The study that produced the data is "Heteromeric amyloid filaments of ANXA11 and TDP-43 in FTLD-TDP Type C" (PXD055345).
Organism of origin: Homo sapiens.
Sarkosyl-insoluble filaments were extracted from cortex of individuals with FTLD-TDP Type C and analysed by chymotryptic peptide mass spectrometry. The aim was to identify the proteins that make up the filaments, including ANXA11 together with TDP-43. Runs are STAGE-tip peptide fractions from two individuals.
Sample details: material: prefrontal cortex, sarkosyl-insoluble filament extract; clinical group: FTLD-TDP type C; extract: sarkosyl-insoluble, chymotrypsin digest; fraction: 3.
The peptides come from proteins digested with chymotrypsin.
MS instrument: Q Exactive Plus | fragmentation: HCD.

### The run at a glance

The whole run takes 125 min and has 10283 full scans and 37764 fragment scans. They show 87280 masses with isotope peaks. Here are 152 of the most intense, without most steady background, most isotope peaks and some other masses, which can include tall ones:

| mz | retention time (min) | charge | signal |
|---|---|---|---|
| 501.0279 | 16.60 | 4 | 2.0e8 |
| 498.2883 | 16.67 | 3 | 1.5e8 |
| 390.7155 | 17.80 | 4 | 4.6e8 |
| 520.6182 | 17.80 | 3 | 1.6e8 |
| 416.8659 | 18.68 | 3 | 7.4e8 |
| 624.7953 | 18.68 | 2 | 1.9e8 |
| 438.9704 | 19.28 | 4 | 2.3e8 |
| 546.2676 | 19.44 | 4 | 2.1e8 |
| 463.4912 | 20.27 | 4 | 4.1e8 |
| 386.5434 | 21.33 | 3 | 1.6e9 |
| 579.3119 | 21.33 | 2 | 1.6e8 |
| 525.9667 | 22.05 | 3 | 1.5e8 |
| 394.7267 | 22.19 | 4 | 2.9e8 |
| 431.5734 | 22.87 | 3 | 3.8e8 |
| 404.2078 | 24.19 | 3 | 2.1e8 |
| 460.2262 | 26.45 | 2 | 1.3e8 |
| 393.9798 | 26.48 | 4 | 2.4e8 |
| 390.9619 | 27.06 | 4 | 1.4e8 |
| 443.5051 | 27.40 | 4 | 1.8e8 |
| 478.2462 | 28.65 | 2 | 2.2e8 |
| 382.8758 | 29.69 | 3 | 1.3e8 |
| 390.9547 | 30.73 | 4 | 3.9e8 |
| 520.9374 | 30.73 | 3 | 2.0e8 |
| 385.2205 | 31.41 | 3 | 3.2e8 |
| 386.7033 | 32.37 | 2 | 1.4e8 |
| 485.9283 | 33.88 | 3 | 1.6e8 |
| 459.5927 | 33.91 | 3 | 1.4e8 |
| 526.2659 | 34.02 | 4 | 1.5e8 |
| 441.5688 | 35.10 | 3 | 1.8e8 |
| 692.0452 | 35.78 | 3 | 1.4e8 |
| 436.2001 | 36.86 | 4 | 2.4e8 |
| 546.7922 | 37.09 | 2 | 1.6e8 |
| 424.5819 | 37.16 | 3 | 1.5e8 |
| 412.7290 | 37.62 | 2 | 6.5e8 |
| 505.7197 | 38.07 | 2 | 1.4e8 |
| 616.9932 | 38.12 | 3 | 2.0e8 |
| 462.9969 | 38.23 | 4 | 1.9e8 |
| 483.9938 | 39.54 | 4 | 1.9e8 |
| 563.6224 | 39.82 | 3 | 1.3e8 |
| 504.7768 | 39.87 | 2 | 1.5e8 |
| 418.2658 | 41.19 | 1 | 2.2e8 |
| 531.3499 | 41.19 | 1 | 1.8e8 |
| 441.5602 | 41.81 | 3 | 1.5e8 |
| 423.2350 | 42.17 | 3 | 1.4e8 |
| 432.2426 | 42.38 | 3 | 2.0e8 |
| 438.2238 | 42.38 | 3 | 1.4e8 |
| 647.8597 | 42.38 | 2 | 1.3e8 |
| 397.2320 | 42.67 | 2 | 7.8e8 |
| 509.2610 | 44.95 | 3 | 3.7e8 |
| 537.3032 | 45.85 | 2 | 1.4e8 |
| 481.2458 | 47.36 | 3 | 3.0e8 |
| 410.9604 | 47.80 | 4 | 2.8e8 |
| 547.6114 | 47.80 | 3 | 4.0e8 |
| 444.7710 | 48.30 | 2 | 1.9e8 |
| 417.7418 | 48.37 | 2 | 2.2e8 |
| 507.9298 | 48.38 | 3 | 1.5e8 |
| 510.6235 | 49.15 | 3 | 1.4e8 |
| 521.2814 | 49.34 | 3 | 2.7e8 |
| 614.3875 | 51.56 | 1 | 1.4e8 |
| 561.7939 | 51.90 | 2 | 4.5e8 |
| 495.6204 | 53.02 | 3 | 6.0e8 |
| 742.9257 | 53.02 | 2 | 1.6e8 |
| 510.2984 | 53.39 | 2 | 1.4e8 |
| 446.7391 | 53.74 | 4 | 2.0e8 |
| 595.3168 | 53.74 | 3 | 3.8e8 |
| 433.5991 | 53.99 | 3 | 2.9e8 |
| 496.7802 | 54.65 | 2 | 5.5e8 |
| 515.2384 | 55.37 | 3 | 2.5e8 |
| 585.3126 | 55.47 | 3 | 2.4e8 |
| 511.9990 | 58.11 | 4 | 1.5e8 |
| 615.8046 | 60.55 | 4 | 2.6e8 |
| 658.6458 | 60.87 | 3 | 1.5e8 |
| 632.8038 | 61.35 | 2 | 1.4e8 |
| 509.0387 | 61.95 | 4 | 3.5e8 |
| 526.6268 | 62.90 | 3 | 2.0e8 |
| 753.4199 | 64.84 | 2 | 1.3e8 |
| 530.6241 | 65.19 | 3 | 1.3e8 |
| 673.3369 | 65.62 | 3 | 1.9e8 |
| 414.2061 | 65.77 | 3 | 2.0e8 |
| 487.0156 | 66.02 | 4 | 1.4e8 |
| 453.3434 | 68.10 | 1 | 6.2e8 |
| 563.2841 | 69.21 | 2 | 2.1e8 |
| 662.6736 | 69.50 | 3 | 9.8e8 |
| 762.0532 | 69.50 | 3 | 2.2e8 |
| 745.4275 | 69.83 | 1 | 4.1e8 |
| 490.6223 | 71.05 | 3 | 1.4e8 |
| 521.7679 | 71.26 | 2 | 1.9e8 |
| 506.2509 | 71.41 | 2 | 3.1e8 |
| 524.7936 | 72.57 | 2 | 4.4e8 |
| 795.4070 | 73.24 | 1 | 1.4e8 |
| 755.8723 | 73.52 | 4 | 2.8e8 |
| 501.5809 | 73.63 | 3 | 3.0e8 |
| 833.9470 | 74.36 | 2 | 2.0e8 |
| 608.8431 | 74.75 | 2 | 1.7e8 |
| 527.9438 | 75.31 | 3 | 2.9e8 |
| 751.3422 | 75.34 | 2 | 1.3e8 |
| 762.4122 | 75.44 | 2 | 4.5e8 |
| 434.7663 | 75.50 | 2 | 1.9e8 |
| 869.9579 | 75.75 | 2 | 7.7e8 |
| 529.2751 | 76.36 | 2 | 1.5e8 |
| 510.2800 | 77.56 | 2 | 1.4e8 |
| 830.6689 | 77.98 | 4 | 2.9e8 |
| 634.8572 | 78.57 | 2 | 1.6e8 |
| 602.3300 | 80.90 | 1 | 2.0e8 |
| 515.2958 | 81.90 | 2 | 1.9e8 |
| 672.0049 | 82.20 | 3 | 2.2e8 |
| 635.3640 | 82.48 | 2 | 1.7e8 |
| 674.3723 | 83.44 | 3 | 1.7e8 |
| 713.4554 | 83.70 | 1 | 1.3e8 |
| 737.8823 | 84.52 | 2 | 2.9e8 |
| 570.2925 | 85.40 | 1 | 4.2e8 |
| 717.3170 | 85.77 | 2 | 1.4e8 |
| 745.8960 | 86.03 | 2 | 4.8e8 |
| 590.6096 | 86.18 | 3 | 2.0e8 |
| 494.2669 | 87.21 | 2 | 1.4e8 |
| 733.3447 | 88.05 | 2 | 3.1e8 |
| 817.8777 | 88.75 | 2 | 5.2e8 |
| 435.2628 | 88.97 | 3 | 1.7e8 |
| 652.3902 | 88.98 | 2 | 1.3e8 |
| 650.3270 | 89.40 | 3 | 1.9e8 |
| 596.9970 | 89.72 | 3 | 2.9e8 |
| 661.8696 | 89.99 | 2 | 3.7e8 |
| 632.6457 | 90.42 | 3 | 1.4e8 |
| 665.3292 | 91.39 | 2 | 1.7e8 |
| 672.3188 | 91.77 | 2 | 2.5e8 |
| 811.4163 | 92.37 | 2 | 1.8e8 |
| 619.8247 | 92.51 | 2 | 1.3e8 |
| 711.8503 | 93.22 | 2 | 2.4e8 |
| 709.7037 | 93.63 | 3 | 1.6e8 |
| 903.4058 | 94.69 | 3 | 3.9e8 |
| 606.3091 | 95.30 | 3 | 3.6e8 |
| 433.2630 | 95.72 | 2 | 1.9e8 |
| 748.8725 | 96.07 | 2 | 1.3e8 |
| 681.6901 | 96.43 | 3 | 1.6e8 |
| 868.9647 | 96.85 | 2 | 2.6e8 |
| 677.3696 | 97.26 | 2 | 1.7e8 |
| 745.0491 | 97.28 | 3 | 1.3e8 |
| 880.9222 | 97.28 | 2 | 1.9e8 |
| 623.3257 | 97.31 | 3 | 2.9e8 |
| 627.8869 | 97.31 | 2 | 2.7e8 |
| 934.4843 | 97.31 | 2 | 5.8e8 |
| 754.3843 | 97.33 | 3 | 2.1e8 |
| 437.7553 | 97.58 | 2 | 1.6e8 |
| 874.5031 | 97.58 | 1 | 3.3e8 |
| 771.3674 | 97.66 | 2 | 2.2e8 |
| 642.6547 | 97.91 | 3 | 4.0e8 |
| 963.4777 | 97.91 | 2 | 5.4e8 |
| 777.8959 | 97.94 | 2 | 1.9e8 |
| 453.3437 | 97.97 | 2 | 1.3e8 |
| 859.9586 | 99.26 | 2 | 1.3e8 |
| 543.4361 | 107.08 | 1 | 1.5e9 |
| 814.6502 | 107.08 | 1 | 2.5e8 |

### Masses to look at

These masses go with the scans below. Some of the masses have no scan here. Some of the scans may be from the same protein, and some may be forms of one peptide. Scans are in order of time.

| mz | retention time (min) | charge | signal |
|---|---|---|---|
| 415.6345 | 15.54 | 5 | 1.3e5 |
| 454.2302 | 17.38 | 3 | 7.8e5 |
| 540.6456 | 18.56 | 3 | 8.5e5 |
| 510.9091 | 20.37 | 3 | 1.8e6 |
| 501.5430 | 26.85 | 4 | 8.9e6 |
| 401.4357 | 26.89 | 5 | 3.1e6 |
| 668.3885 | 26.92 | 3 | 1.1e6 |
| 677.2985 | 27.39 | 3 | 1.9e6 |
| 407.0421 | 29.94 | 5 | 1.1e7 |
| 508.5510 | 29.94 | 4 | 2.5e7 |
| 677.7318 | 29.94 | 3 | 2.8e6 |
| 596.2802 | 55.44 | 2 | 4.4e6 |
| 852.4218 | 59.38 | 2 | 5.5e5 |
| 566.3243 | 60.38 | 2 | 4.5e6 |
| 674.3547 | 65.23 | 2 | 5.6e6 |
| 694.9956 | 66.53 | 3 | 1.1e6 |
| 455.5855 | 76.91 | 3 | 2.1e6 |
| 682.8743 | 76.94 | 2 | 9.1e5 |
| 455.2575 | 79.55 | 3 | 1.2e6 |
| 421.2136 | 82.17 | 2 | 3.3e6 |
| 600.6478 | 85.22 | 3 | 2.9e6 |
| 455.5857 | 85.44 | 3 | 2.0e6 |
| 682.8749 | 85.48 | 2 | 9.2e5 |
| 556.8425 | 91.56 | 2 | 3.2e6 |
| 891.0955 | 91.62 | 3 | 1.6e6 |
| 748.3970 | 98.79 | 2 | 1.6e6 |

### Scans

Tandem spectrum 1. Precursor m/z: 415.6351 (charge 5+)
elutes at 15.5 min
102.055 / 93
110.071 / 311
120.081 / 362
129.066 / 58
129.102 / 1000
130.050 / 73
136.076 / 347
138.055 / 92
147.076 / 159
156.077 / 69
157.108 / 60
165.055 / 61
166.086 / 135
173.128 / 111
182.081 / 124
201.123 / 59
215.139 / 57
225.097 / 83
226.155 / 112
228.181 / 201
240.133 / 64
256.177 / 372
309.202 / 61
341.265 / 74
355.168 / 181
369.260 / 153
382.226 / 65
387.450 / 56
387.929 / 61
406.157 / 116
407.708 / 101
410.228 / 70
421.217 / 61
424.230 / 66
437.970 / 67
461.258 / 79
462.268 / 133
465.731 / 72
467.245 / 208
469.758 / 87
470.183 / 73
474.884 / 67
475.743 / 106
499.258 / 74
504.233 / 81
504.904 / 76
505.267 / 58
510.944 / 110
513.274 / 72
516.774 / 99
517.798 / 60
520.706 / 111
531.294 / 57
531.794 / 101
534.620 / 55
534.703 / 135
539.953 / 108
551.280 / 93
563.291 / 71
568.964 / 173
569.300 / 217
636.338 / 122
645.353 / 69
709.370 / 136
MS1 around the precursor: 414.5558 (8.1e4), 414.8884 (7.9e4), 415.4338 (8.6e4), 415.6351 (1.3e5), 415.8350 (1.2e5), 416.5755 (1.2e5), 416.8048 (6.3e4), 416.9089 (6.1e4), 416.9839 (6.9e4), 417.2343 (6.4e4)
Candidate: none found

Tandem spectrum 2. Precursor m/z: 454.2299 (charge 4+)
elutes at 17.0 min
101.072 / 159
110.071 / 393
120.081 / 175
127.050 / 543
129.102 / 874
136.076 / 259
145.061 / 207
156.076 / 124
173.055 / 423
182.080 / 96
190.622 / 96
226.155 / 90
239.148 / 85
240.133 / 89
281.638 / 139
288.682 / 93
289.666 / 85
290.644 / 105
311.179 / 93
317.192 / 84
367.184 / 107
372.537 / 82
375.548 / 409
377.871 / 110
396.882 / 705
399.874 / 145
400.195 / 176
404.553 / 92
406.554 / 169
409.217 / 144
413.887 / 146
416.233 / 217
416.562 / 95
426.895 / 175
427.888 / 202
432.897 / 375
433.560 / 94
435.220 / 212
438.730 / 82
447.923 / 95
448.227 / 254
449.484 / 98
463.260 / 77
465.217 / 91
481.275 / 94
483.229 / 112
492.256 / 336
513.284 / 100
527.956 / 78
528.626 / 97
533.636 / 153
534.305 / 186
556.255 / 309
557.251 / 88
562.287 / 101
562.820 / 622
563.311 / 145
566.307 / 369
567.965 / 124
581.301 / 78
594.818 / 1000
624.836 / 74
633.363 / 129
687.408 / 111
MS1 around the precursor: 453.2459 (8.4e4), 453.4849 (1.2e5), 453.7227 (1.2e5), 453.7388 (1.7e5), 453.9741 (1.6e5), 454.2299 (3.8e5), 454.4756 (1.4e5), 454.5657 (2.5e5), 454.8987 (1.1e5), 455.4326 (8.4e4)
Candidate: none found

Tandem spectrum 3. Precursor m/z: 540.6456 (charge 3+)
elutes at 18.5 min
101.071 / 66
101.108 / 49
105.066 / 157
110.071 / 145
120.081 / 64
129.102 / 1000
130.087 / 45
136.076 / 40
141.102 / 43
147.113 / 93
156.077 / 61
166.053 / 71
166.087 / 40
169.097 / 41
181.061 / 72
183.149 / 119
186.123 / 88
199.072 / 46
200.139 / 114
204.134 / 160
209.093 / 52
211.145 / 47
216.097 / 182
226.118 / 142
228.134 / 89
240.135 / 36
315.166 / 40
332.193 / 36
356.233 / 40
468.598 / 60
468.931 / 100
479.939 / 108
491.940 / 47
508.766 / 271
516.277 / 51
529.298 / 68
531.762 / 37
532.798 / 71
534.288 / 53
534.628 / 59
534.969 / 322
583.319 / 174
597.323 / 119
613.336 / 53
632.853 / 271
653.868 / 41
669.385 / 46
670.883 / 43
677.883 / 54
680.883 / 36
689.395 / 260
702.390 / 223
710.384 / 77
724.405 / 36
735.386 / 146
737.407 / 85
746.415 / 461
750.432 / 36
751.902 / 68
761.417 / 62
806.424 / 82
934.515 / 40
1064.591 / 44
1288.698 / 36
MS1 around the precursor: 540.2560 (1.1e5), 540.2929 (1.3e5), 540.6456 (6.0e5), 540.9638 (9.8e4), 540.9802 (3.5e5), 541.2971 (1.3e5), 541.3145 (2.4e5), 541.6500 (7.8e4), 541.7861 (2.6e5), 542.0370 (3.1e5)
Candidate: KNIVTPRTPPPSQGK, 99%
Protein: Myelin basic protein (MBP, P02686)
Ions assigned:
- 101.071: Imm-Q
- 101.108: a(1)
- 129.102: y(1)-H2O
- 130.087: y(1)-NH3
- 147.113: y(1)
- 186.123: y(2)-H2O
- 204.134: y(2)
- 226.118: b(2)-NH3
- 315.166: y(3)-NH3
- 332.193: y(3)
- 356.233: b(3)
- 516.277: y(5)
- 532.798: y(10)²⁺
- 534.969: precursor-NH3³⁺
- 583.319: y(11)²⁺
- 613.336: y(6)
- 632.853: y(12)²⁺
- 680.883: y(13)-NH3²⁺
- 689.395: y(13)²⁺
- 710.384: y(7)
- 737.407: b(14)²⁺
- 746.415: y(14)²⁺
- 1064.591: y(10)

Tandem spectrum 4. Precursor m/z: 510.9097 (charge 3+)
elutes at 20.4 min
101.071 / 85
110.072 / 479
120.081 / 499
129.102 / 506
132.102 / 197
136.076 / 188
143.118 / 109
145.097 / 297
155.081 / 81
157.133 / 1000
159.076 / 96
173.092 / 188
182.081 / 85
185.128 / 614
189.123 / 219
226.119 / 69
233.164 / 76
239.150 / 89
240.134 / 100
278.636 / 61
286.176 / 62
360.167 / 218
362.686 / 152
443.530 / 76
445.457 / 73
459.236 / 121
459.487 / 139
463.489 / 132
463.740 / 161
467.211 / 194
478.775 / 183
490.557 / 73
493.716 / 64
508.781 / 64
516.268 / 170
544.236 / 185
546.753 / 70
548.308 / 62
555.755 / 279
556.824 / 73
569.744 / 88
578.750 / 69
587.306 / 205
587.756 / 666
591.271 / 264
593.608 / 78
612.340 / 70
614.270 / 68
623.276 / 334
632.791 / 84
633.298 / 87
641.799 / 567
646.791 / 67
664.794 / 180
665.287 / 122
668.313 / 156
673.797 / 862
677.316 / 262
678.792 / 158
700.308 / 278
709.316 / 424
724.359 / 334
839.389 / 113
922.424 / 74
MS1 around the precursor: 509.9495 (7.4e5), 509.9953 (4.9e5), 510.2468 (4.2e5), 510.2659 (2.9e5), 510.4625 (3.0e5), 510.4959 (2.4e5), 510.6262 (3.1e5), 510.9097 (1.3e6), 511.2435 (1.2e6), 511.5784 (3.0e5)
Candidate: LATASTM[Oxidation]DHARHGF, 99%
Protein: Myelin basic protein (MBP, P02686)
Ions assigned:
- 110.072: Imm-H
- 120.081: Imm-F
- 145.097: internal AT-CO
- 155.081: internal AT-H2O
- 157.133: a(2)
- 159.076: internal AS
- 173.092: internal AT
- 185.128: b(2)
- 286.176: b(3)
- 360.167: y(3)
- 362.686: y(6)²⁺
- 493.716: y(8)²⁺
- 516.268: y(4)
- 544.236: y(9)²⁺
- 555.755: y(10)-CH4SO²⁺
- 578.750: y(10)-H2O²⁺
- 587.306: y(5)
- 587.756: y(10)²⁺
- 614.270: y(11)-H2O²⁺
- 623.276: y(11)²⁺
- 641.799: y(12)-CH4SO²⁺
- 664.794: y(12)-H2O²⁺
- 665.287: y(12)-NH3²⁺
- 673.797: y(12)²⁺
- 677.316: y(13)-CH4SO²⁺
- 700.308: y(13)-H2O²⁺
- 709.316: y(13)²⁺
- 724.359: y(6)
- 839.389: y(7)
- 922.424: y(8)-CH4SO

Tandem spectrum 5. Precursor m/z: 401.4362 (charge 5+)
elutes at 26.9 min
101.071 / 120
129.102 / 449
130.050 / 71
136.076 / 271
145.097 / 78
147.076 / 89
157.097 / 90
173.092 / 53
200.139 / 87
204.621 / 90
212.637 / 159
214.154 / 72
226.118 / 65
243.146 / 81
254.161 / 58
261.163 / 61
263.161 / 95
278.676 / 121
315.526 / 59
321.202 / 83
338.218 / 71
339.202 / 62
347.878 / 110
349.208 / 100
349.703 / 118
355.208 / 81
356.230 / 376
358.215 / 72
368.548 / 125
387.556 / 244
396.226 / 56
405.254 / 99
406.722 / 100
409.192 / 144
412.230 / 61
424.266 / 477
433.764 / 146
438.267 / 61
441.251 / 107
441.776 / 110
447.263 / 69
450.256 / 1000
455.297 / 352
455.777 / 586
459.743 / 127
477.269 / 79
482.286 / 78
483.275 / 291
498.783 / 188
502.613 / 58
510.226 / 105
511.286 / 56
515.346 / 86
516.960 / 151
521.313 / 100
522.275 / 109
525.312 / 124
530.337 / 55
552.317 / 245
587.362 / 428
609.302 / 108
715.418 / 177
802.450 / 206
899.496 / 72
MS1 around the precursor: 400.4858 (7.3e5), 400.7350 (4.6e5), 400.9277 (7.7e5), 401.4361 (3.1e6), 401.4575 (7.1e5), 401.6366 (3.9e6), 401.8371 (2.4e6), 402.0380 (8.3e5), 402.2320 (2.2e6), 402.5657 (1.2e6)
Compared with scan 3, this peptide measures about 383.23 Da heavier. The peaks in common include that scan's b(3). Moved by the same mass: that scan's y(1) to 530.337 (y(5) here), y(2) to 587.362 (y(6) here), y(3) to 715.418 (y(7) here), y(5) to 899.496 (y(9) here).
Candidate: KNIVTPRTPPPSQGKGRGL, 99%
Protein: Myelin basic protein (MBP, P02686)
Ions assigned:
- 101.071: Imm-Q
- 226.118: b(2)-NH3
- 243.146: b(2)
- 254.161: internal PR
- 278.676: b(5)²⁺
- 338.218: b(3)-H2O
- 339.202: b(3)-NH3
- 349.703: y(7)-NH3²⁺
- 355.208: internal TPR
- 356.230: b(3)
- 358.215: y(7)²⁺
- 405.254: b(7)²⁺
- 438.267: b(4)-NH3
- 441.251: y(9)-H2O²⁺
- 447.263: b(8)-NH3²⁺
- 450.256: y(9)²⁺
- 455.297: b(4)
- 455.777: b(8)²⁺
- 483.275: y(14)³⁺
- 498.783: y(10)²⁺
- 516.960: y(15)³⁺
- 530.337: y(5)
- 587.362: y(6)
- 715.418: y(7)
- 802.450: y(8)
- 899.496: y(9)

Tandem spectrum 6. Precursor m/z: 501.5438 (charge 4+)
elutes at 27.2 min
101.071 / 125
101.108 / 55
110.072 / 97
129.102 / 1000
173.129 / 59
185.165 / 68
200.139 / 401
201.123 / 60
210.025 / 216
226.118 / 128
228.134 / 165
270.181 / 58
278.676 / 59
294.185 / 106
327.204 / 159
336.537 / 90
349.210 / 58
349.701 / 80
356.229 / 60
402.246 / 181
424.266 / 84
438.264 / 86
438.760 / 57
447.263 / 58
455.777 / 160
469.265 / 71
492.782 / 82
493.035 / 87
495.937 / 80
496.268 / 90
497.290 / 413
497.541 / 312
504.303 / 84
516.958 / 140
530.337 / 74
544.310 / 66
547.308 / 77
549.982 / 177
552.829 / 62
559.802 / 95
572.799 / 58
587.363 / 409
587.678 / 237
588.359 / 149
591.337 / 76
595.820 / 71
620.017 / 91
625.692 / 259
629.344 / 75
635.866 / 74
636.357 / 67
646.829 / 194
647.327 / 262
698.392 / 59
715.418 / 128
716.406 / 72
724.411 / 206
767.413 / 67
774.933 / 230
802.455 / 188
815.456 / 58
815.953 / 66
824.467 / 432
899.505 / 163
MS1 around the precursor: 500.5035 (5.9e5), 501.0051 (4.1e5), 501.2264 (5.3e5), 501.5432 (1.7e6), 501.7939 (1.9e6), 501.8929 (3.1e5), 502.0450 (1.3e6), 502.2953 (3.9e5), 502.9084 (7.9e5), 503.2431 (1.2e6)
The same neutral mass as scan 5, in a different charge state and at about the same time. Recurring here: that scan's b(5)²⁺, b(8)²⁺, y(5), y(6), y(7), y(8), y(9) and y(15)³⁺.
Candidate: KNIVTPRTPPPSQGKGRGL, 99%
Protein: Myelin basic protein (MBP, P02686)
Ions assigned:
- 101.071: Imm-Q
- 101.108: a(1)
- 173.129: internal VT-CO
- 200.139: internal NI-CO
- 201.123: internal VT
- 226.118: b(2)-NH3
- 228.134: internal NI
- 278.676: b(5)²⁺
- 294.185: y(6)²⁺
- 327.204: b(6)²⁺
- 336.537: b(9)³⁺
- 349.701: y(7)-NH3²⁺
- 356.229: b(3)
- 402.246: y(4)
- 447.263: b(8)-NH3²⁺
- 455.777: b(8)²⁺
- 497.290: precursor-NH3⁴⁺
- 497.541: precursor-NH3⁴⁺ iso1
- 504.303: b(9)²⁺
- 516.958: y(15)³⁺
- 530.337: y(5)
- 544.310: b(10)-NH3²⁺
- 547.308: y(11)²⁺
- 549.982: y(16)³⁺
- 552.829: b(10)²⁺
- 587.363: y(6)
- 587.678: y(17)³⁺
- 625.692: y(18)³⁺
- 635.866: b(12)-H2O²⁺
- 636.357: b(12)-NH3²⁺
- 698.392: y(7)-NH3
- 715.418: y(7)
- 724.411: y(14)²⁺
- 774.933: y(15)²⁺
- 802.455: y(8)
- 815.456: y(16)-H2O²⁺
- 815.953: y(16)-NH3²⁺
- 824.467: y(16)²⁺
- 899.505: y(9)

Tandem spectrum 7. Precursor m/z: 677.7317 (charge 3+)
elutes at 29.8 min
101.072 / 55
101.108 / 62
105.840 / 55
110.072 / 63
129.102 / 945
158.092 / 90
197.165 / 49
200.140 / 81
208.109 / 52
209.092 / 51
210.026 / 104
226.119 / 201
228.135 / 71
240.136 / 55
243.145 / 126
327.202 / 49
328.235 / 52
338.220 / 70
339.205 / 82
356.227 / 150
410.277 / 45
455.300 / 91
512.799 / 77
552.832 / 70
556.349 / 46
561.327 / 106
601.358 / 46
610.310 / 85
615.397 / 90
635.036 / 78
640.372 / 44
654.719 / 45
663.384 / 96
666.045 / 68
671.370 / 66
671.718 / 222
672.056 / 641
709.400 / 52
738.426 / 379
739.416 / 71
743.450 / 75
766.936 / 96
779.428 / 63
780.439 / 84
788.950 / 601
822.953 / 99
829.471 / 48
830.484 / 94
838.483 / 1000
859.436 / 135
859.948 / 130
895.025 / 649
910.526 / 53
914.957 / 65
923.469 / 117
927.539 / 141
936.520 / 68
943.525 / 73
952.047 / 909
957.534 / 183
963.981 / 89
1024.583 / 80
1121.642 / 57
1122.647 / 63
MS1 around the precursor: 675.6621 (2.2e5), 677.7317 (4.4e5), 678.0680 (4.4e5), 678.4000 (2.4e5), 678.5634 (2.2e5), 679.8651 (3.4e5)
Relative to scan 6, this peptide measures about 28.03 Da heavier. The peaks in common include scan 6's b(3), b(6)²⁺ and b(10)²⁺. Shifted by that mass, divided by the ion's charge: that scan's y(6) to 615.397, y(7) to 743.450, y(8) to 830.484, y(9) to 927.539, y(11)²⁺ to 561.327.
Candidate: KNIVTPRTPPPSQGKGR[Dimethyl]GL, 65%; else KNIVTPRTPPPSQGK[Dimethyl]GRGL, 15%
The site of the modification is ambiguous.
Protein: Myelin basic protein (MBP, P02686)
Ions assigned, taking the likeliest candidate:
- 101.072: Imm-Q
- 101.108: a(1)
- 200.140: internal NI-CO
- 226.119: b(2)-NH3
- 228.135: internal NI
- 243.145: b(2)
- 327.202: b(6)²⁺
- 328.235: a(3)
- 338.220: b(3)-H2O
- 339.205: b(3)-NH3
- 356.227: b(3)
- 455.300: b(4)
- 512.799: y(10)²⁺
- 552.832: b(10)²⁺
- 556.349: b(5)
- 561.327: y(11)²⁺
- 601.358: b(11)²⁺
- 615.397: y(6)
- 635.036: y(18)³⁺
- 672.056: precursor-NH3³⁺
- 738.426: y(14)²⁺
- 743.450: y(7)
- 780.439: y(15)-NH3²⁺
- 788.950: y(15)²⁺
- 829.471: y(16)-H2O²⁺
- 830.484: y(8)
- 838.483: y(16)²⁺
- 895.025: y(17)²⁺
- 927.539: y(9)
- 943.525: y(18)-NH3²⁺
- 952.047: y(18)²⁺
- 1024.583: y(10)
- 1121.642: y(11)
- 1122.647: y(11) iso1

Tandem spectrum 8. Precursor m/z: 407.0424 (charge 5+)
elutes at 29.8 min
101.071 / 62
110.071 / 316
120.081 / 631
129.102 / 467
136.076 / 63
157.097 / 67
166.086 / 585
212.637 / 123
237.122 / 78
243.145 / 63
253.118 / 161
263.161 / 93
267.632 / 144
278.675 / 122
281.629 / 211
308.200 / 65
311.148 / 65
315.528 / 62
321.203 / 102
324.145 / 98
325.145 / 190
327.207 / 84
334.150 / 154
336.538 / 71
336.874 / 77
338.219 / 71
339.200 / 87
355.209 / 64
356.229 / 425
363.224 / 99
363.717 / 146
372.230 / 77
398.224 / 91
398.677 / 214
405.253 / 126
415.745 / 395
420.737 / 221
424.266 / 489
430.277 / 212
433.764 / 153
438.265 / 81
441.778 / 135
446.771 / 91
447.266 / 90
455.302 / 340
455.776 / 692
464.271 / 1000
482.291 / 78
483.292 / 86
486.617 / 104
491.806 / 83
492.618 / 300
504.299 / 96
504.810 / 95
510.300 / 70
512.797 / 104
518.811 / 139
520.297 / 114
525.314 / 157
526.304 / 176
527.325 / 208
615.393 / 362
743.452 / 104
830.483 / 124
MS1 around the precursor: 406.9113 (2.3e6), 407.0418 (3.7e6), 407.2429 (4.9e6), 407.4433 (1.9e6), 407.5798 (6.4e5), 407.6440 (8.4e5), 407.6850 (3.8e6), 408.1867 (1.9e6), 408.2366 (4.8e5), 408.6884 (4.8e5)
Relative to scan 6, the neutral mass is about 28.03 Da heavier. Shared peaks include scan 6's b(3), b(5)²⁺, b(8)²⁺, b(9)²⁺ and b(9)³⁺. Moved by the same mass, divided by the ion's charge: that scan's y(4) to 430.277, y(6) to 615.393, y(6)²⁺ to 308.200, y(7) to 743.452, y(8) to 830.483.
Candidate: KNIVTPRTPPPSQGKGR[Dimethyl]GL, 85%
Protein: Myelin basic protein (MBP, P02686)
Ions assigned:
- 101.071: Imm-Q
- 243.145: b(2)
- 278.675: b(5)²⁺
- 308.200: y(6)²⁺
- 336.538: b(9)³⁺
- 336.874: b(9)³⁺ iso1
- 338.219: b(3)-H2O
- 339.200: b(3)-NH3
- 355.209: internal TPR
- 356.229: b(3)
- 363.717: y(7)-NH3²⁺
- 372.230: y(7)²⁺
- 405.253: b(7)²⁺
- 415.745: y(8)²⁺
- 430.277: y(4)
- 446.771: b(8)-H2O²⁺
- 447.266: b(8)-NH3²⁺
- 455.776: b(8)²⁺
- 464.271: y(9)²⁺
- 492.618: y(14)³⁺
- 504.299: b(9)²⁺
- 512.797: y(10)²⁺
- 526.304: y(15)³⁺
- 615.393: y(6)
- 743.452: y(7)
- 830.483: y(8)

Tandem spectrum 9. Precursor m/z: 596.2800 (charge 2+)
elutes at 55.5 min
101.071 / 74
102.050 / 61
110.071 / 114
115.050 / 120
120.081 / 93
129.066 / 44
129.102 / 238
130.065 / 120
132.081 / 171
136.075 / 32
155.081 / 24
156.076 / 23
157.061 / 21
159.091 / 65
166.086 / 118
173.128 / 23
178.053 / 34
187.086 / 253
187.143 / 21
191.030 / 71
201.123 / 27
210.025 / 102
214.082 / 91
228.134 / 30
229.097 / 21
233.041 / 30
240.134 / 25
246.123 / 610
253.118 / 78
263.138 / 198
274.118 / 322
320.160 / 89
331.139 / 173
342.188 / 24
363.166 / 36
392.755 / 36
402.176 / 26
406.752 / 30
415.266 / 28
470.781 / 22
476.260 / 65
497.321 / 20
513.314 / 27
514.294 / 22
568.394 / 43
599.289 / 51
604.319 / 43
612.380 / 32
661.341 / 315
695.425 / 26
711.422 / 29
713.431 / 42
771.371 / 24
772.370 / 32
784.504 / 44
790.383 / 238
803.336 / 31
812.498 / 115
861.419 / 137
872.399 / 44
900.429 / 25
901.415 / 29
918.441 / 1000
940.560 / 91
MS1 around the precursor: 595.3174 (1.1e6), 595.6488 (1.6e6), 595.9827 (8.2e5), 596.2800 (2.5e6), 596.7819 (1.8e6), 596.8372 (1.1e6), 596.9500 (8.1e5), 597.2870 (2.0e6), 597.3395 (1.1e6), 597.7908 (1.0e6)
Candidate: SWGAEGQRPGF, 99%
Protein: Myelin basic protein (MBP, P02686)
Ions assigned:
- 101.071: Imm-Q
- 120.081: Imm-F
- 129.066: internal GA
- 155.081: internal PG
- 159.091: Imm-W
- 166.086: y(1)
- 246.123: a(2)
- 274.118: b(2)
- 320.160: y(3)
- 331.139: b(3)
- 342.188: internal GQR
- 402.176: b(4)
- 476.260: y(4)
- 604.319: y(5)
- 661.341: y(6)
- 772.370: y(7)-H2O
- 790.383: y(7)
- 861.419: y(8)
- 872.399: b(8)
- 900.429: y(9)-H2O
- 901.415: y(9)-NH3
- 918.441: y(9)

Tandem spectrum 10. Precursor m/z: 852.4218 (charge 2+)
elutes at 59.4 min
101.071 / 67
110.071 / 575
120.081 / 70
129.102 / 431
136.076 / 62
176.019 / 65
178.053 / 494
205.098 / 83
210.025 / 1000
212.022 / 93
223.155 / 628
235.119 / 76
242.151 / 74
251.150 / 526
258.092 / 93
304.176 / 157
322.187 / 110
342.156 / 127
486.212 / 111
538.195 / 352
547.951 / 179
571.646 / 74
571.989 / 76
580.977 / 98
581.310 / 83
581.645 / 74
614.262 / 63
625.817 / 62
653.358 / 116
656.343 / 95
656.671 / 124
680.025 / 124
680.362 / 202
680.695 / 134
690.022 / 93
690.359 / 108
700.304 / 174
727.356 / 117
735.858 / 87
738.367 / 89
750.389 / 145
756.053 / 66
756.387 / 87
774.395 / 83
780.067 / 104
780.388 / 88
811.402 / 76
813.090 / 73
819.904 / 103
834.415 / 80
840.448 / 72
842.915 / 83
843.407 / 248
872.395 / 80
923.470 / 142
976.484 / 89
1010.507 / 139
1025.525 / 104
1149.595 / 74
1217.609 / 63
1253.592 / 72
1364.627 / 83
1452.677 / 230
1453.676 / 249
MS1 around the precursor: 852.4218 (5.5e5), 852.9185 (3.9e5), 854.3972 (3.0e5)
Candidate: HIAQNESPVLQSGHW as its M+1 isotope, 99%
Protein: Serine/threonine-protein kinase TAO2 (TAOK2, Q9UL54)
Ions assigned:
- 101.071: Imm-Q
- 110.071: Imm-H
- 205.098: y(1)
- 223.155: a(2)
- 251.150: b(2)
- 304.176: b(3)-H2O
- 322.187: b(3)
- 342.156: y(2)
- 486.212: y(4)
- 614.262: y(5)
- 727.356: y(6)
- 774.395: y(14)-H2O²⁺
- 842.915: precursor-H2O²⁺
- 843.407: precursor-NH3²⁺
- 923.470: y(8)
- 976.484: b(9)
- 1010.507: y(9)
- 1217.609: b(11)
- 1253.592: y(11)
- 1364.627: y(12)-NH3
- 1452.677: y(13)
- 1453.676: y(13) iso1

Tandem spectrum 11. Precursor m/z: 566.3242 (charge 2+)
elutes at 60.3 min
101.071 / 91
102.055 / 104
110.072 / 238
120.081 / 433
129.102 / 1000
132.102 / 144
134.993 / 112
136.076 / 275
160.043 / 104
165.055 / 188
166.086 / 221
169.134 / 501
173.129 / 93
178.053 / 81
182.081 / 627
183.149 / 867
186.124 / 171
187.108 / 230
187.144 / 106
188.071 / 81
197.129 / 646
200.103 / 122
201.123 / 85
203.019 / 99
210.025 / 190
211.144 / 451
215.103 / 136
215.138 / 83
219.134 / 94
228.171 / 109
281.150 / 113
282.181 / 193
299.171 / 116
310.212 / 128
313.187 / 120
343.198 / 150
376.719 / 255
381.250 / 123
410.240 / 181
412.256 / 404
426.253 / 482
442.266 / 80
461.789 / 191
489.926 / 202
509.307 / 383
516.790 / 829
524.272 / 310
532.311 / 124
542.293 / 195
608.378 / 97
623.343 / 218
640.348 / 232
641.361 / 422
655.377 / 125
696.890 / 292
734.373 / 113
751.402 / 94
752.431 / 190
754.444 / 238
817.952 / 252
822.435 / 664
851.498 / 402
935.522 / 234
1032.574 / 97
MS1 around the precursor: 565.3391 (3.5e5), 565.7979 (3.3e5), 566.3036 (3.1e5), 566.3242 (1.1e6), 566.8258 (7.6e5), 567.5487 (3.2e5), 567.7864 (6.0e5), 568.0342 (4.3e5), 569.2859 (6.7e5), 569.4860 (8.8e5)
Candidate: VPIAQVKDVY, 99%
Protein: Transmembrane glycoprotein NMB (GPNMB, Q14956)
Ions assigned:
- 101.071: Imm-Q
- 136.076: Imm-Y
- 169.134: a(2)
- 182.081: y(1)
- 197.129: b(2)
- 281.150: y(2)
- 282.181: internal PIA
- 299.171: internal AQV
- 310.212: b(3)
- 313.187: internal IAQ
- 343.198: internal VKD
- 381.250: b(4)
- 410.240: internal PIAQ
- 412.256: internal IAQV
- 426.253: b(8)²⁺
- 442.266: internal VKDV
- 509.307: b(5)
- 516.790: y(9)²⁺
- 524.272: y(4)
- 608.378: b(6)
- 623.343: y(5)
- 734.373: y(6)-NH3
- 751.402: y(6)
- 822.435: y(7)
- 851.498: b(8)
- 935.522: y(8)
- 1032.574: y(9)

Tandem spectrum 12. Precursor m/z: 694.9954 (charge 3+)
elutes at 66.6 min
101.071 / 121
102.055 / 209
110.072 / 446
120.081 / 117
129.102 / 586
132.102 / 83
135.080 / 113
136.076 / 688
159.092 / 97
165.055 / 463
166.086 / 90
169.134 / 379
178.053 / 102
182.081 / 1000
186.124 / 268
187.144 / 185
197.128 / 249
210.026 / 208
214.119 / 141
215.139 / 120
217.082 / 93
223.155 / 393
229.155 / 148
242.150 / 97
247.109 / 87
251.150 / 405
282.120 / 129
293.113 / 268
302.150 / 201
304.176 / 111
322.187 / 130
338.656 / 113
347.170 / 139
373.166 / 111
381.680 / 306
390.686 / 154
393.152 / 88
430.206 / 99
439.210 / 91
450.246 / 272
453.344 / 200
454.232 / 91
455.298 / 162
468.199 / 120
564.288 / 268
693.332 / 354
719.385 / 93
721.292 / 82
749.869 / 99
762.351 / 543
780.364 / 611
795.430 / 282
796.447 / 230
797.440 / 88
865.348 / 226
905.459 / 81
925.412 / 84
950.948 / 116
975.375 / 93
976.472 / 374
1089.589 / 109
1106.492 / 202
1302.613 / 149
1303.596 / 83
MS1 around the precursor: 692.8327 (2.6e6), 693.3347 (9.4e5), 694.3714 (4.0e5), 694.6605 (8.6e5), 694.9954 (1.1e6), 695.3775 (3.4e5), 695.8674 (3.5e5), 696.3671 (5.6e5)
Candidate: HIAQNESPVLQSGHWSEY as its M+1 isotope, 99%
Protein: Serine/threonine-protein kinase TAO2 (TAOK2, Q9UL54)
Ions assigned:
- 101.071: Imm-Q
- 102.055: Imm-E
- 110.072: Imm-H
- 136.076: Imm-Y
- 159.092: Imm-W
- 169.134: internal PV-CO
- 182.081: y(1)
- 197.128: internal PV
- 217.082: internal ES
- 223.155: a(2)
- 242.150: internal LQ
- 251.150: b(2)
- 282.120: internal SGH
- 293.113: y(2)-H2O
- 304.176: b(3)-H2O
- 322.187: b(3)
- 338.656: b(6)-NH3²⁺
- 347.170: b(6)²⁺
- 381.680: b(7)-H2O²⁺
- 390.686: b(7)²⁺
- 430.206: b(8)-H2O²⁺
- 439.210: b(8)²⁺
- 450.246: b(4)
- 468.199: internal SGHW
- 564.288: b(5)
- 693.332: b(6)
- 721.292: y(5)
- 749.869: b(14)²⁺
- 762.351: b(7)-H2O
- 780.364: b(7)
- 865.348: y(7)
- 950.948: b(17)²⁺
- 1106.492: y(9)
- 1302.613: y(11)

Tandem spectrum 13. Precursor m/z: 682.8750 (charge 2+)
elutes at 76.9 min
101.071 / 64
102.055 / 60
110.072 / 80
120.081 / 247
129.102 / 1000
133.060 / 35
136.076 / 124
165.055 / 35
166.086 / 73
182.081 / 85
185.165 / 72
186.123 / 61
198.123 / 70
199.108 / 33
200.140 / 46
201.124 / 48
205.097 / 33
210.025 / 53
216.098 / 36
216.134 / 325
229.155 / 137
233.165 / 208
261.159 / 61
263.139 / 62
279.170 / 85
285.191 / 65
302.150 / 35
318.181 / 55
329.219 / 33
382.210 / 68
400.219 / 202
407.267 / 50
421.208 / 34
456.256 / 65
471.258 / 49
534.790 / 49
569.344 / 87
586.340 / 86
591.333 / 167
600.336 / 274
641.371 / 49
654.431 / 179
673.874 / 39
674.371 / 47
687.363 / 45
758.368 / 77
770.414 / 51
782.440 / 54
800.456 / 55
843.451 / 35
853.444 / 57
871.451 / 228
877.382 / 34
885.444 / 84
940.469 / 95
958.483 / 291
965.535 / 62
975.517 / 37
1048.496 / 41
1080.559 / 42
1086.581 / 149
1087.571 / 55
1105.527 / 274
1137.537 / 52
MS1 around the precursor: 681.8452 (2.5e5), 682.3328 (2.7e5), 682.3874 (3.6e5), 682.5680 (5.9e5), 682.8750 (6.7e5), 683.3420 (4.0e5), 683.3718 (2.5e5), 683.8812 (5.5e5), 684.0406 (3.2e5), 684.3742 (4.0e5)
Candidate: KGVDAQ[Deamidated]GTLSKIF, 95%
Protein: Myelin basic protein (MBP, P02686)
Ions assigned:
- 120.081: Imm-F
- 166.086: y(1)
- 186.123: b(2)
- 261.159: y(2)-H2O
- 279.170: y(2)
- 285.191: b(3)
- 329.219: internal LSK
- 382.210: b(4)-H2O
- 400.219: b(4)
- 407.267: y(3)
- 471.258: b(5)
- 534.790: b(11)-H2O²⁺
- 591.333: b(12)-H2O²⁺
- 600.336: b(12)²⁺
- 673.874: precursor-H2O²⁺
- 674.371: precursor-H2O²⁺ iso1
- 758.368: b(8)
- 843.451: a(9)
- 853.444: b(9)-H2O
- 871.451: b(9)
- 940.469: b(10)-H2O
- 958.483: b(10)
- 965.535: y(9)
- 1080.559: y(10)
- 1086.581: b(11)

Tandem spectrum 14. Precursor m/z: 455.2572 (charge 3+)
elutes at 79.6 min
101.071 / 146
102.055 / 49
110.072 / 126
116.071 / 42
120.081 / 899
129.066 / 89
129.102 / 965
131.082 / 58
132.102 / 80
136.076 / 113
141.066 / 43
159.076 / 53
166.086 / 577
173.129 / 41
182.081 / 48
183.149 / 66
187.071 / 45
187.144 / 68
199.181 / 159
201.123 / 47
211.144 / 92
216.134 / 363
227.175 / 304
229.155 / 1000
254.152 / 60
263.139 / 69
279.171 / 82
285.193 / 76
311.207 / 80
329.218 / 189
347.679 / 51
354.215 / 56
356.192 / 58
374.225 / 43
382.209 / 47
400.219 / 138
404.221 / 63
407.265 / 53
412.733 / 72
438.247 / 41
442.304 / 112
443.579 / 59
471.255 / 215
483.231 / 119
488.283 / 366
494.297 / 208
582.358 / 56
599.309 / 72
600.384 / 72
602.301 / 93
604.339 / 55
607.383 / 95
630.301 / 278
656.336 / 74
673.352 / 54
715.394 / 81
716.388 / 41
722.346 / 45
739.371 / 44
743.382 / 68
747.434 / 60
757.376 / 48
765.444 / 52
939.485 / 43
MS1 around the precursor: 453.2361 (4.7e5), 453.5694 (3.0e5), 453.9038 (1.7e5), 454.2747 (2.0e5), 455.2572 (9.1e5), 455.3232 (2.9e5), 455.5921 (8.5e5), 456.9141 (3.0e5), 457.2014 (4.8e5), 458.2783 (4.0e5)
Relative to scan 13, this peptide measures about 0.99 Da lighter. Shared peaks include that scan's b(3), b(4), b(5), y(1), y(2) and y(3). Shifted by that mass: scan 13's b(8) to 757.376.
Candidate: KGVDAQGTLSKIF, 99%
Protein: Myelin basic protein (MBP, P02686)
Ions assigned:
- 101.071: Imm-Q
- 120.081: Imm-F
- 166.086: y(1)
- 279.171: y(2)
- 285.193: b(3)
- 311.207: internal LSK-H2O
- 329.218: internal LSK
- 374.225: y(7)-H2O²⁺
- 382.209: b(4)-H2O
- 400.219: b(4)
- 407.265: y(3)
- 442.304: internal LSKI
- 471.255: b(5)
- 494.297: y(4)
- 599.309: b(6)
- 607.383: y(5)
- 656.336: b(7)
- 739.371: b(8)-H2O
- 747.434: y(7)-H2O
- 757.376: b(8)
- 765.444: y(7)
- 939.485: b(10)-H2O

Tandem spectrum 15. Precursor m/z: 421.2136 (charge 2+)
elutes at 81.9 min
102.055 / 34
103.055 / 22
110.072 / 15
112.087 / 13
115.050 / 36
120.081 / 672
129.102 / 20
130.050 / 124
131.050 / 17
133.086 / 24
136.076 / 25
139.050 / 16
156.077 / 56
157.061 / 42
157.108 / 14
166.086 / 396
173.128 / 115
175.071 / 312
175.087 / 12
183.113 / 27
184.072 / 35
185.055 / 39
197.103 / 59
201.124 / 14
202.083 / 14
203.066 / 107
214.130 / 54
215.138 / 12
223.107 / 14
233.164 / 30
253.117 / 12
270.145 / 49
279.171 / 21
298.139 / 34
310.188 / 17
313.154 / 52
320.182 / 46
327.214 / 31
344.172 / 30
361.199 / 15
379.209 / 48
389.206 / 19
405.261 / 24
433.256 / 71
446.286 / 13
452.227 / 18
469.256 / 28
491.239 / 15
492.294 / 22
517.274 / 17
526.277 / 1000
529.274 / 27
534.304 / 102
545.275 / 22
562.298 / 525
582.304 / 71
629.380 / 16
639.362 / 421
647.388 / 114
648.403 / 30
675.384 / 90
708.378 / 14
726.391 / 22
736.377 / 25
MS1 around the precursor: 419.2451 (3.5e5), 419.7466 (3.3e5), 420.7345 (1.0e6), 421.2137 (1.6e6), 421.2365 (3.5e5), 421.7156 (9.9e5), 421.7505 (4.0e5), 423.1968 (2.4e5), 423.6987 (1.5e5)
Candidate: DSIGRFF, 99%
Protein: Myelin basic protein (MBP, P02686)
Ions assigned:
- 112.087: Imm-R-NH3
- 120.081: Imm-F
- 166.086: y(1)
- 173.128: internal SI-CO
- 175.071: a(2)
- 183.113: internal SI-H2O
- 185.055: b(2)-H2O
- 201.124: internal SI
- 203.066: b(2)
- 214.130: internal GR
- 298.139: b(3)-H2O
- 313.154: y(2)
- 320.182: y(5)²⁺
- 327.214: internal IGR
- 361.199: internal GRF
- 452.227: y(3)-NH3
- 469.256: y(3)
- 526.277: y(4)
- 529.274: b(5)
- 639.362: y(5)
- 708.378: y(6)-H2O
- 726.391: y(6)

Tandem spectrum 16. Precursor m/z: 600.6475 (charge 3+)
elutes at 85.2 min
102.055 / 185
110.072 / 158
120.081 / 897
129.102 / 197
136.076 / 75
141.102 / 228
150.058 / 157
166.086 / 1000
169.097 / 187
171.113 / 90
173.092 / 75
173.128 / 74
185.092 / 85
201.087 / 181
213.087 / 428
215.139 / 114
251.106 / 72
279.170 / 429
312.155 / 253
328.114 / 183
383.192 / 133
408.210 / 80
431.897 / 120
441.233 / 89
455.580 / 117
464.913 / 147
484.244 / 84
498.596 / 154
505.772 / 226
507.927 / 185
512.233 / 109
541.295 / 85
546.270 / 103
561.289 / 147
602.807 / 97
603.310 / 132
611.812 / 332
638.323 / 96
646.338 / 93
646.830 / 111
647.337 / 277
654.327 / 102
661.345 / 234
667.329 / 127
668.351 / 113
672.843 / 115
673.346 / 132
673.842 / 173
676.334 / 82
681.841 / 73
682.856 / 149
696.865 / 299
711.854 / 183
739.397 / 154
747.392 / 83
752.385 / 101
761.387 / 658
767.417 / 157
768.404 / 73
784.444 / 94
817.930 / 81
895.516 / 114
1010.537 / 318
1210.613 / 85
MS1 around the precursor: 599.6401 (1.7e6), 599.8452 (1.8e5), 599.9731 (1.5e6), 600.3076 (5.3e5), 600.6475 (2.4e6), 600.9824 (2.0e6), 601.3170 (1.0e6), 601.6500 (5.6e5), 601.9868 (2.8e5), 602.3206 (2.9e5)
Candidate: PAGGRAGSLKDPDVAELF, 99%
Protein: Serine/threonine-protein kinase TAO2 (TAOK2, Q9UL54)
Ions assigned:
- 102.055: Imm-E
- 120.081: Imm-F
- 141.102: a(2)
- 166.086: y(1)
- 169.097: b(2)
- 171.113: internal VA
- 173.092: internal AE-CO
- 185.092: internal DP-CO
- 201.087: internal AE
- 213.087: internal DP
- 279.170: y(2)
- 312.155: internal PDV
- 328.114: internal DPD
- 383.192: internal PDVA
- 408.210: y(3)
- 505.772: b(11)²⁺
- 512.233: internal PDVAE
- 602.807: b(13)-H2O²⁺
- 603.310: b(13)-H2O²⁺ iso1
- 611.812: b(13)²⁺
- 654.327: b(8)
- 661.345: b(14)²⁺
- 672.843: y(13)-NH3²⁺
- 673.346: y(13)-NH3²⁺ iso1
- 673.842: y(13)-NH3²⁺ iso2
- 696.865: b(15)²⁺
- 752.385: b(16)-H2O²⁺
- 761.387: b(16)²⁺
- 767.417: b(9)
- 817.930: b(17)²⁺
- 895.516: b(10)
- 1010.537: b(11)

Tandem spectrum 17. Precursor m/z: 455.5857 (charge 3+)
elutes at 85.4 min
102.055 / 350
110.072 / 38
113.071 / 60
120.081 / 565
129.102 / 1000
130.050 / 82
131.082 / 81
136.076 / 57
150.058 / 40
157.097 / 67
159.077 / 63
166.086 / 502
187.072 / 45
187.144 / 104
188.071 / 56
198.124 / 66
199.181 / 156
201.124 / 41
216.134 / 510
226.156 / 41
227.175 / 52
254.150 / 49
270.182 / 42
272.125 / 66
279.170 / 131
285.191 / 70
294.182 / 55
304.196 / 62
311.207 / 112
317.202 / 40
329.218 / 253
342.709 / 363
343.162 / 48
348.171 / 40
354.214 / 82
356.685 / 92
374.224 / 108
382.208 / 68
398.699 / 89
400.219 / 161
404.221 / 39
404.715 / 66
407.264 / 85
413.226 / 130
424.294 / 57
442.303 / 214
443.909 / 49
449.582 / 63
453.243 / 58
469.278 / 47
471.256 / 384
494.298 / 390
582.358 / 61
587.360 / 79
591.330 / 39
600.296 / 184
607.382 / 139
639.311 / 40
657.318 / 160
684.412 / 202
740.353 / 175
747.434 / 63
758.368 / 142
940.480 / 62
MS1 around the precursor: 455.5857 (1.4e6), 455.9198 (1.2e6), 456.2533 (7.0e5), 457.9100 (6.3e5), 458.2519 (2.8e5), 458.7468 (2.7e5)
The same neutral mass as scan 13, in a different charge state, but 9 min later. Recurring here: that scan's b(3), b(4), b(5), b(8), y(1), y(2) and y(3).
Candidate: KGVDAQ[Deamidated]GTLSKIF, 99%
Protein: Myelin basic protein (MBP, P02686)
Ions assigned:
- 120.081: Imm-F
- 129.102: internal GV-CO
- 131.082: internal GT-CO
- 157.097: internal GV
- 159.077: internal GT
- 166.086: y(1)
- 187.072: internal DA
- 198.124: internal SK-H2O
- 201.124: internal LS
- 216.134: internal SK
- 272.125: internal GVD
- 279.170: y(2)
- 285.191: b(3)
- 304.196: y(5)²⁺
- 311.207: internal LSK-H2O
- 329.218: internal LSK
- 343.162: internal GVDA
- 374.224: y(7)-H2O²⁺
- 382.208: b(4)-H2O
- 400.219: b(4)
- 407.264: y(3)
- 442.303: internal LSKI
- 449.582: precursor-H2O³⁺
- 453.243: b(5)-H2O
- 471.256: b(5)
- 494.298: y(4)
- 591.330: b(12)-H2O²⁺
- 600.296: b(6)
- 607.382: y(5)
- 639.311: b(7)-H2O
- 657.318: b(7)
- 740.353: b(8)-H2O
- 747.434: y(7)-H2O
- 758.368: b(8)
- 940.480: b(10)-H2O

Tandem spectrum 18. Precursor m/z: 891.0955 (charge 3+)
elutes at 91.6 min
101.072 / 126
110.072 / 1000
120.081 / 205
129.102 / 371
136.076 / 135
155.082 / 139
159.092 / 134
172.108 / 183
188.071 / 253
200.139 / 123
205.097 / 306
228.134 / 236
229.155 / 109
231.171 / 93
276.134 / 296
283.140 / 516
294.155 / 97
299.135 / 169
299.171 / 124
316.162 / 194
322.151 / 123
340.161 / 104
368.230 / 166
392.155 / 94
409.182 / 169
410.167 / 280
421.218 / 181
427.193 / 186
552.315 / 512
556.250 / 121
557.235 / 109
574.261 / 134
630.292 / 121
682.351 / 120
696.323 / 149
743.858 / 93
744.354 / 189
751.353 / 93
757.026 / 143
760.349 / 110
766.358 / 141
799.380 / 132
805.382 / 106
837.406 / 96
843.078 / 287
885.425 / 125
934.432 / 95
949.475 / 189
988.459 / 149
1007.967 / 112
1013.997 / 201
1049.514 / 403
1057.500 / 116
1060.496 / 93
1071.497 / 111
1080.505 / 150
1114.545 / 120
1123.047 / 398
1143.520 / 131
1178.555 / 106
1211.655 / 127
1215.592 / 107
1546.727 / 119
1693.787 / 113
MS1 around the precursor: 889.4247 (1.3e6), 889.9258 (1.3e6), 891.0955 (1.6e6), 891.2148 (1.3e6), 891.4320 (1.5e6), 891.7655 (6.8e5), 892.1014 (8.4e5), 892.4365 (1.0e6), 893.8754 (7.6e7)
Candidate: SGPGQFAENETNEVNFREIPSHVL, 90%
Protein: Elongin-C (ELOC, Q15369)
Ions assigned:
- 101.072: Imm-Q
- 110.072: Imm-H
- 120.081: Imm-F
- 155.082: internal GP
- 228.134: y(4)²⁺
- 231.171: y(2)
- 276.134: internal QF
- 283.140: internal PGQ
- 299.135: b(4)
- 322.151: internal PSH
- 340.161: internal GPGQ
- 368.230: y(3)
- 409.182: b(5)-H2O
- 410.167: b(5)-NH3
- 421.218: internal PSHV
- 427.193: b(5)
- 552.315: y(5)
- 556.250: b(6)-H2O
- 557.235: b(6)-NH3
- 574.261: b(6)
- 630.292: internal PGQFAE
- 843.078: y(22)³⁺
- 885.425: precursor-NH3³⁺
- 949.475: y(16)²⁺
- 1013.997: y(17)²⁺
- 1049.514: y(18)²⁺
- 1060.496: b(19)²⁺
- 1114.545: y(19)-NH3²⁺
- 1123.047: y(19)²⁺
- 1143.520: b(21)-H2O²⁺
- 1178.555: y(20)-NH3²⁺
- 1211.655: y(10)
- 1215.592: y(21)²⁺

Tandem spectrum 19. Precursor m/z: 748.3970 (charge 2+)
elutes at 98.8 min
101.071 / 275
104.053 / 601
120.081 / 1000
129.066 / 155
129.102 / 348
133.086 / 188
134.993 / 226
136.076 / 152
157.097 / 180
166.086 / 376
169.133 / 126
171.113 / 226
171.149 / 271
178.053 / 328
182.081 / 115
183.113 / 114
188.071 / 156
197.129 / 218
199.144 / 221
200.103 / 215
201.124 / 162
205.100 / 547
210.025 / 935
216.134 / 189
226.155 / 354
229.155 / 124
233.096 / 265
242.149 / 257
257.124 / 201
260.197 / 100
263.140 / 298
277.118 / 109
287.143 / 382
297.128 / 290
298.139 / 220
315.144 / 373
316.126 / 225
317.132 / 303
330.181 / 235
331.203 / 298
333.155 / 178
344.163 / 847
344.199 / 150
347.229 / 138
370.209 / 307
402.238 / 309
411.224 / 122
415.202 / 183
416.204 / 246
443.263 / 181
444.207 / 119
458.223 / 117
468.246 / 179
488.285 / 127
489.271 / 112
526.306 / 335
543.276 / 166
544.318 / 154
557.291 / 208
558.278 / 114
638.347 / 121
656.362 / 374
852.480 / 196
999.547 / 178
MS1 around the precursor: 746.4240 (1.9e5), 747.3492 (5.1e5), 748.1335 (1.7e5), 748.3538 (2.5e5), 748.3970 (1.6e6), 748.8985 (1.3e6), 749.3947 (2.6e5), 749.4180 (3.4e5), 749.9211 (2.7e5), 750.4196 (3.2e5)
Candidate: VVTDQIPVFVTMF, 99%
Protein: Transmembrane glycoprotein NMB (GPNMB, Q14956)
Ions assigned:
- 101.071: Imm-Q
- 104.053: Imm-M
- 120.081: Imm-F
- 166.086: y(1)
- 171.149: a(2)
- 199.144: b(2)
- 297.128: y(2)
- 344.199: internal PVF
- 443.263: internal PVFV
- 444.207: internal VTDQ
- 458.223: internal TDQI
- 543.276: b(5)
- 638.347: b(6)-H2O
- 656.362: b(6)
- 852.480: b(8)
- 999.547: b(9)

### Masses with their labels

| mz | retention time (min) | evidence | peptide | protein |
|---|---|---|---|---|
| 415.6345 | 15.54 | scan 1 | unlabelled | - |
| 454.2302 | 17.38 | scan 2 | unlabelled | - |
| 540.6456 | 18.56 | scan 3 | KNIVTPRTPPPSQGK | MBP |
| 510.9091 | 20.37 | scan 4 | LATASTM[Oxidation]DHARHGF | MBP |
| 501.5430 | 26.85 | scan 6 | KNIVTPRTPPPSQGKGRGL | MBP |
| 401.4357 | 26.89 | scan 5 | KNIVTPRTPPPSQGKGRGL | MBP |
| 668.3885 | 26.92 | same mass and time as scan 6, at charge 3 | KNIVTPRTPPPSQGKGRGL | MBP |
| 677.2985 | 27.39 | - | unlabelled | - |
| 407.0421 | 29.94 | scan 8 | KNIVTPRTPPPSQGKGR[Dimethyl]GL | MBP |
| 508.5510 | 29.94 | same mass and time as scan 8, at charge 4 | KNIVTPRTPPPSQGKGR[Dimethyl]GL | MBP |
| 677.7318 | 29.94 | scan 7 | KNIVTPRTPPPSQGKGR[Dimethyl]GL (site uncertain) | MBP |
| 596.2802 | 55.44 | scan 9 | SWGAEGQRPGF | MBP |
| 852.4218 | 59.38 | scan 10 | HIAQNESPVLQSGHW as its M+1 isotope | TAOK2 |
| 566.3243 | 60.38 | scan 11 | VPIAQVKDVY | GPNMB |
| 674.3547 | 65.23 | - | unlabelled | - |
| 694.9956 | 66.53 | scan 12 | HIAQNESPVLQSGHWSEY as its M+1 isotope | TAOK2 |
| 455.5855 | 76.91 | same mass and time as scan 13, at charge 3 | KGVDAQ[Deamidated]GTLSKIF | MBP |
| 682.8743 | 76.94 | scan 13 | KGVDAQ[Deamidated]GTLSKIF | MBP |
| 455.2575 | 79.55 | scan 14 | KGVDAQGTLSKIF | MBP |
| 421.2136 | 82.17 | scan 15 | DSIGRFF | MBP |
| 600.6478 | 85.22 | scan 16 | PAGGRAGSLKDPDVAELF | TAOK2 |
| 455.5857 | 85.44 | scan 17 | KGVDAQ[Deamidated]GTLSKIF | MBP |
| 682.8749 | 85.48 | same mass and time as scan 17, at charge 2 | KGVDAQ[Deamidated]GTLSKIF | MBP |
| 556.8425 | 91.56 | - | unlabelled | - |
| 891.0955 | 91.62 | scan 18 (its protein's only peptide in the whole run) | SGPGQFAENETNEVNFREIPSHVL | ELOC (rests on one peptide) |
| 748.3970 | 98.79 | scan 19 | VVTDQIPVFVTMF | GPNMB |

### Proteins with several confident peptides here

- Scans 3, 4, 5, 6, 7, 8, 9, 13, 14, 15 and 17: 6 peptides of Myelin basic protein (MBP, P02686). These scans cover residues 149-162, 173-179, 225-243, 249-259 and 276-288 of its 304 residues.
- Scans 10, 12 and 16: 3 peptides of Serine/threonine-protein kinase TAO2 (TAOK2, Q9UL54). These scans cover residues 2-19 and 236-253 of its 1235 residues.
- Scans 11 and 19: 2 peptides of Transmembrane glycoprotein NMB (GPNMB, Q14956). These scans cover residues 221-243 of its 572 residues.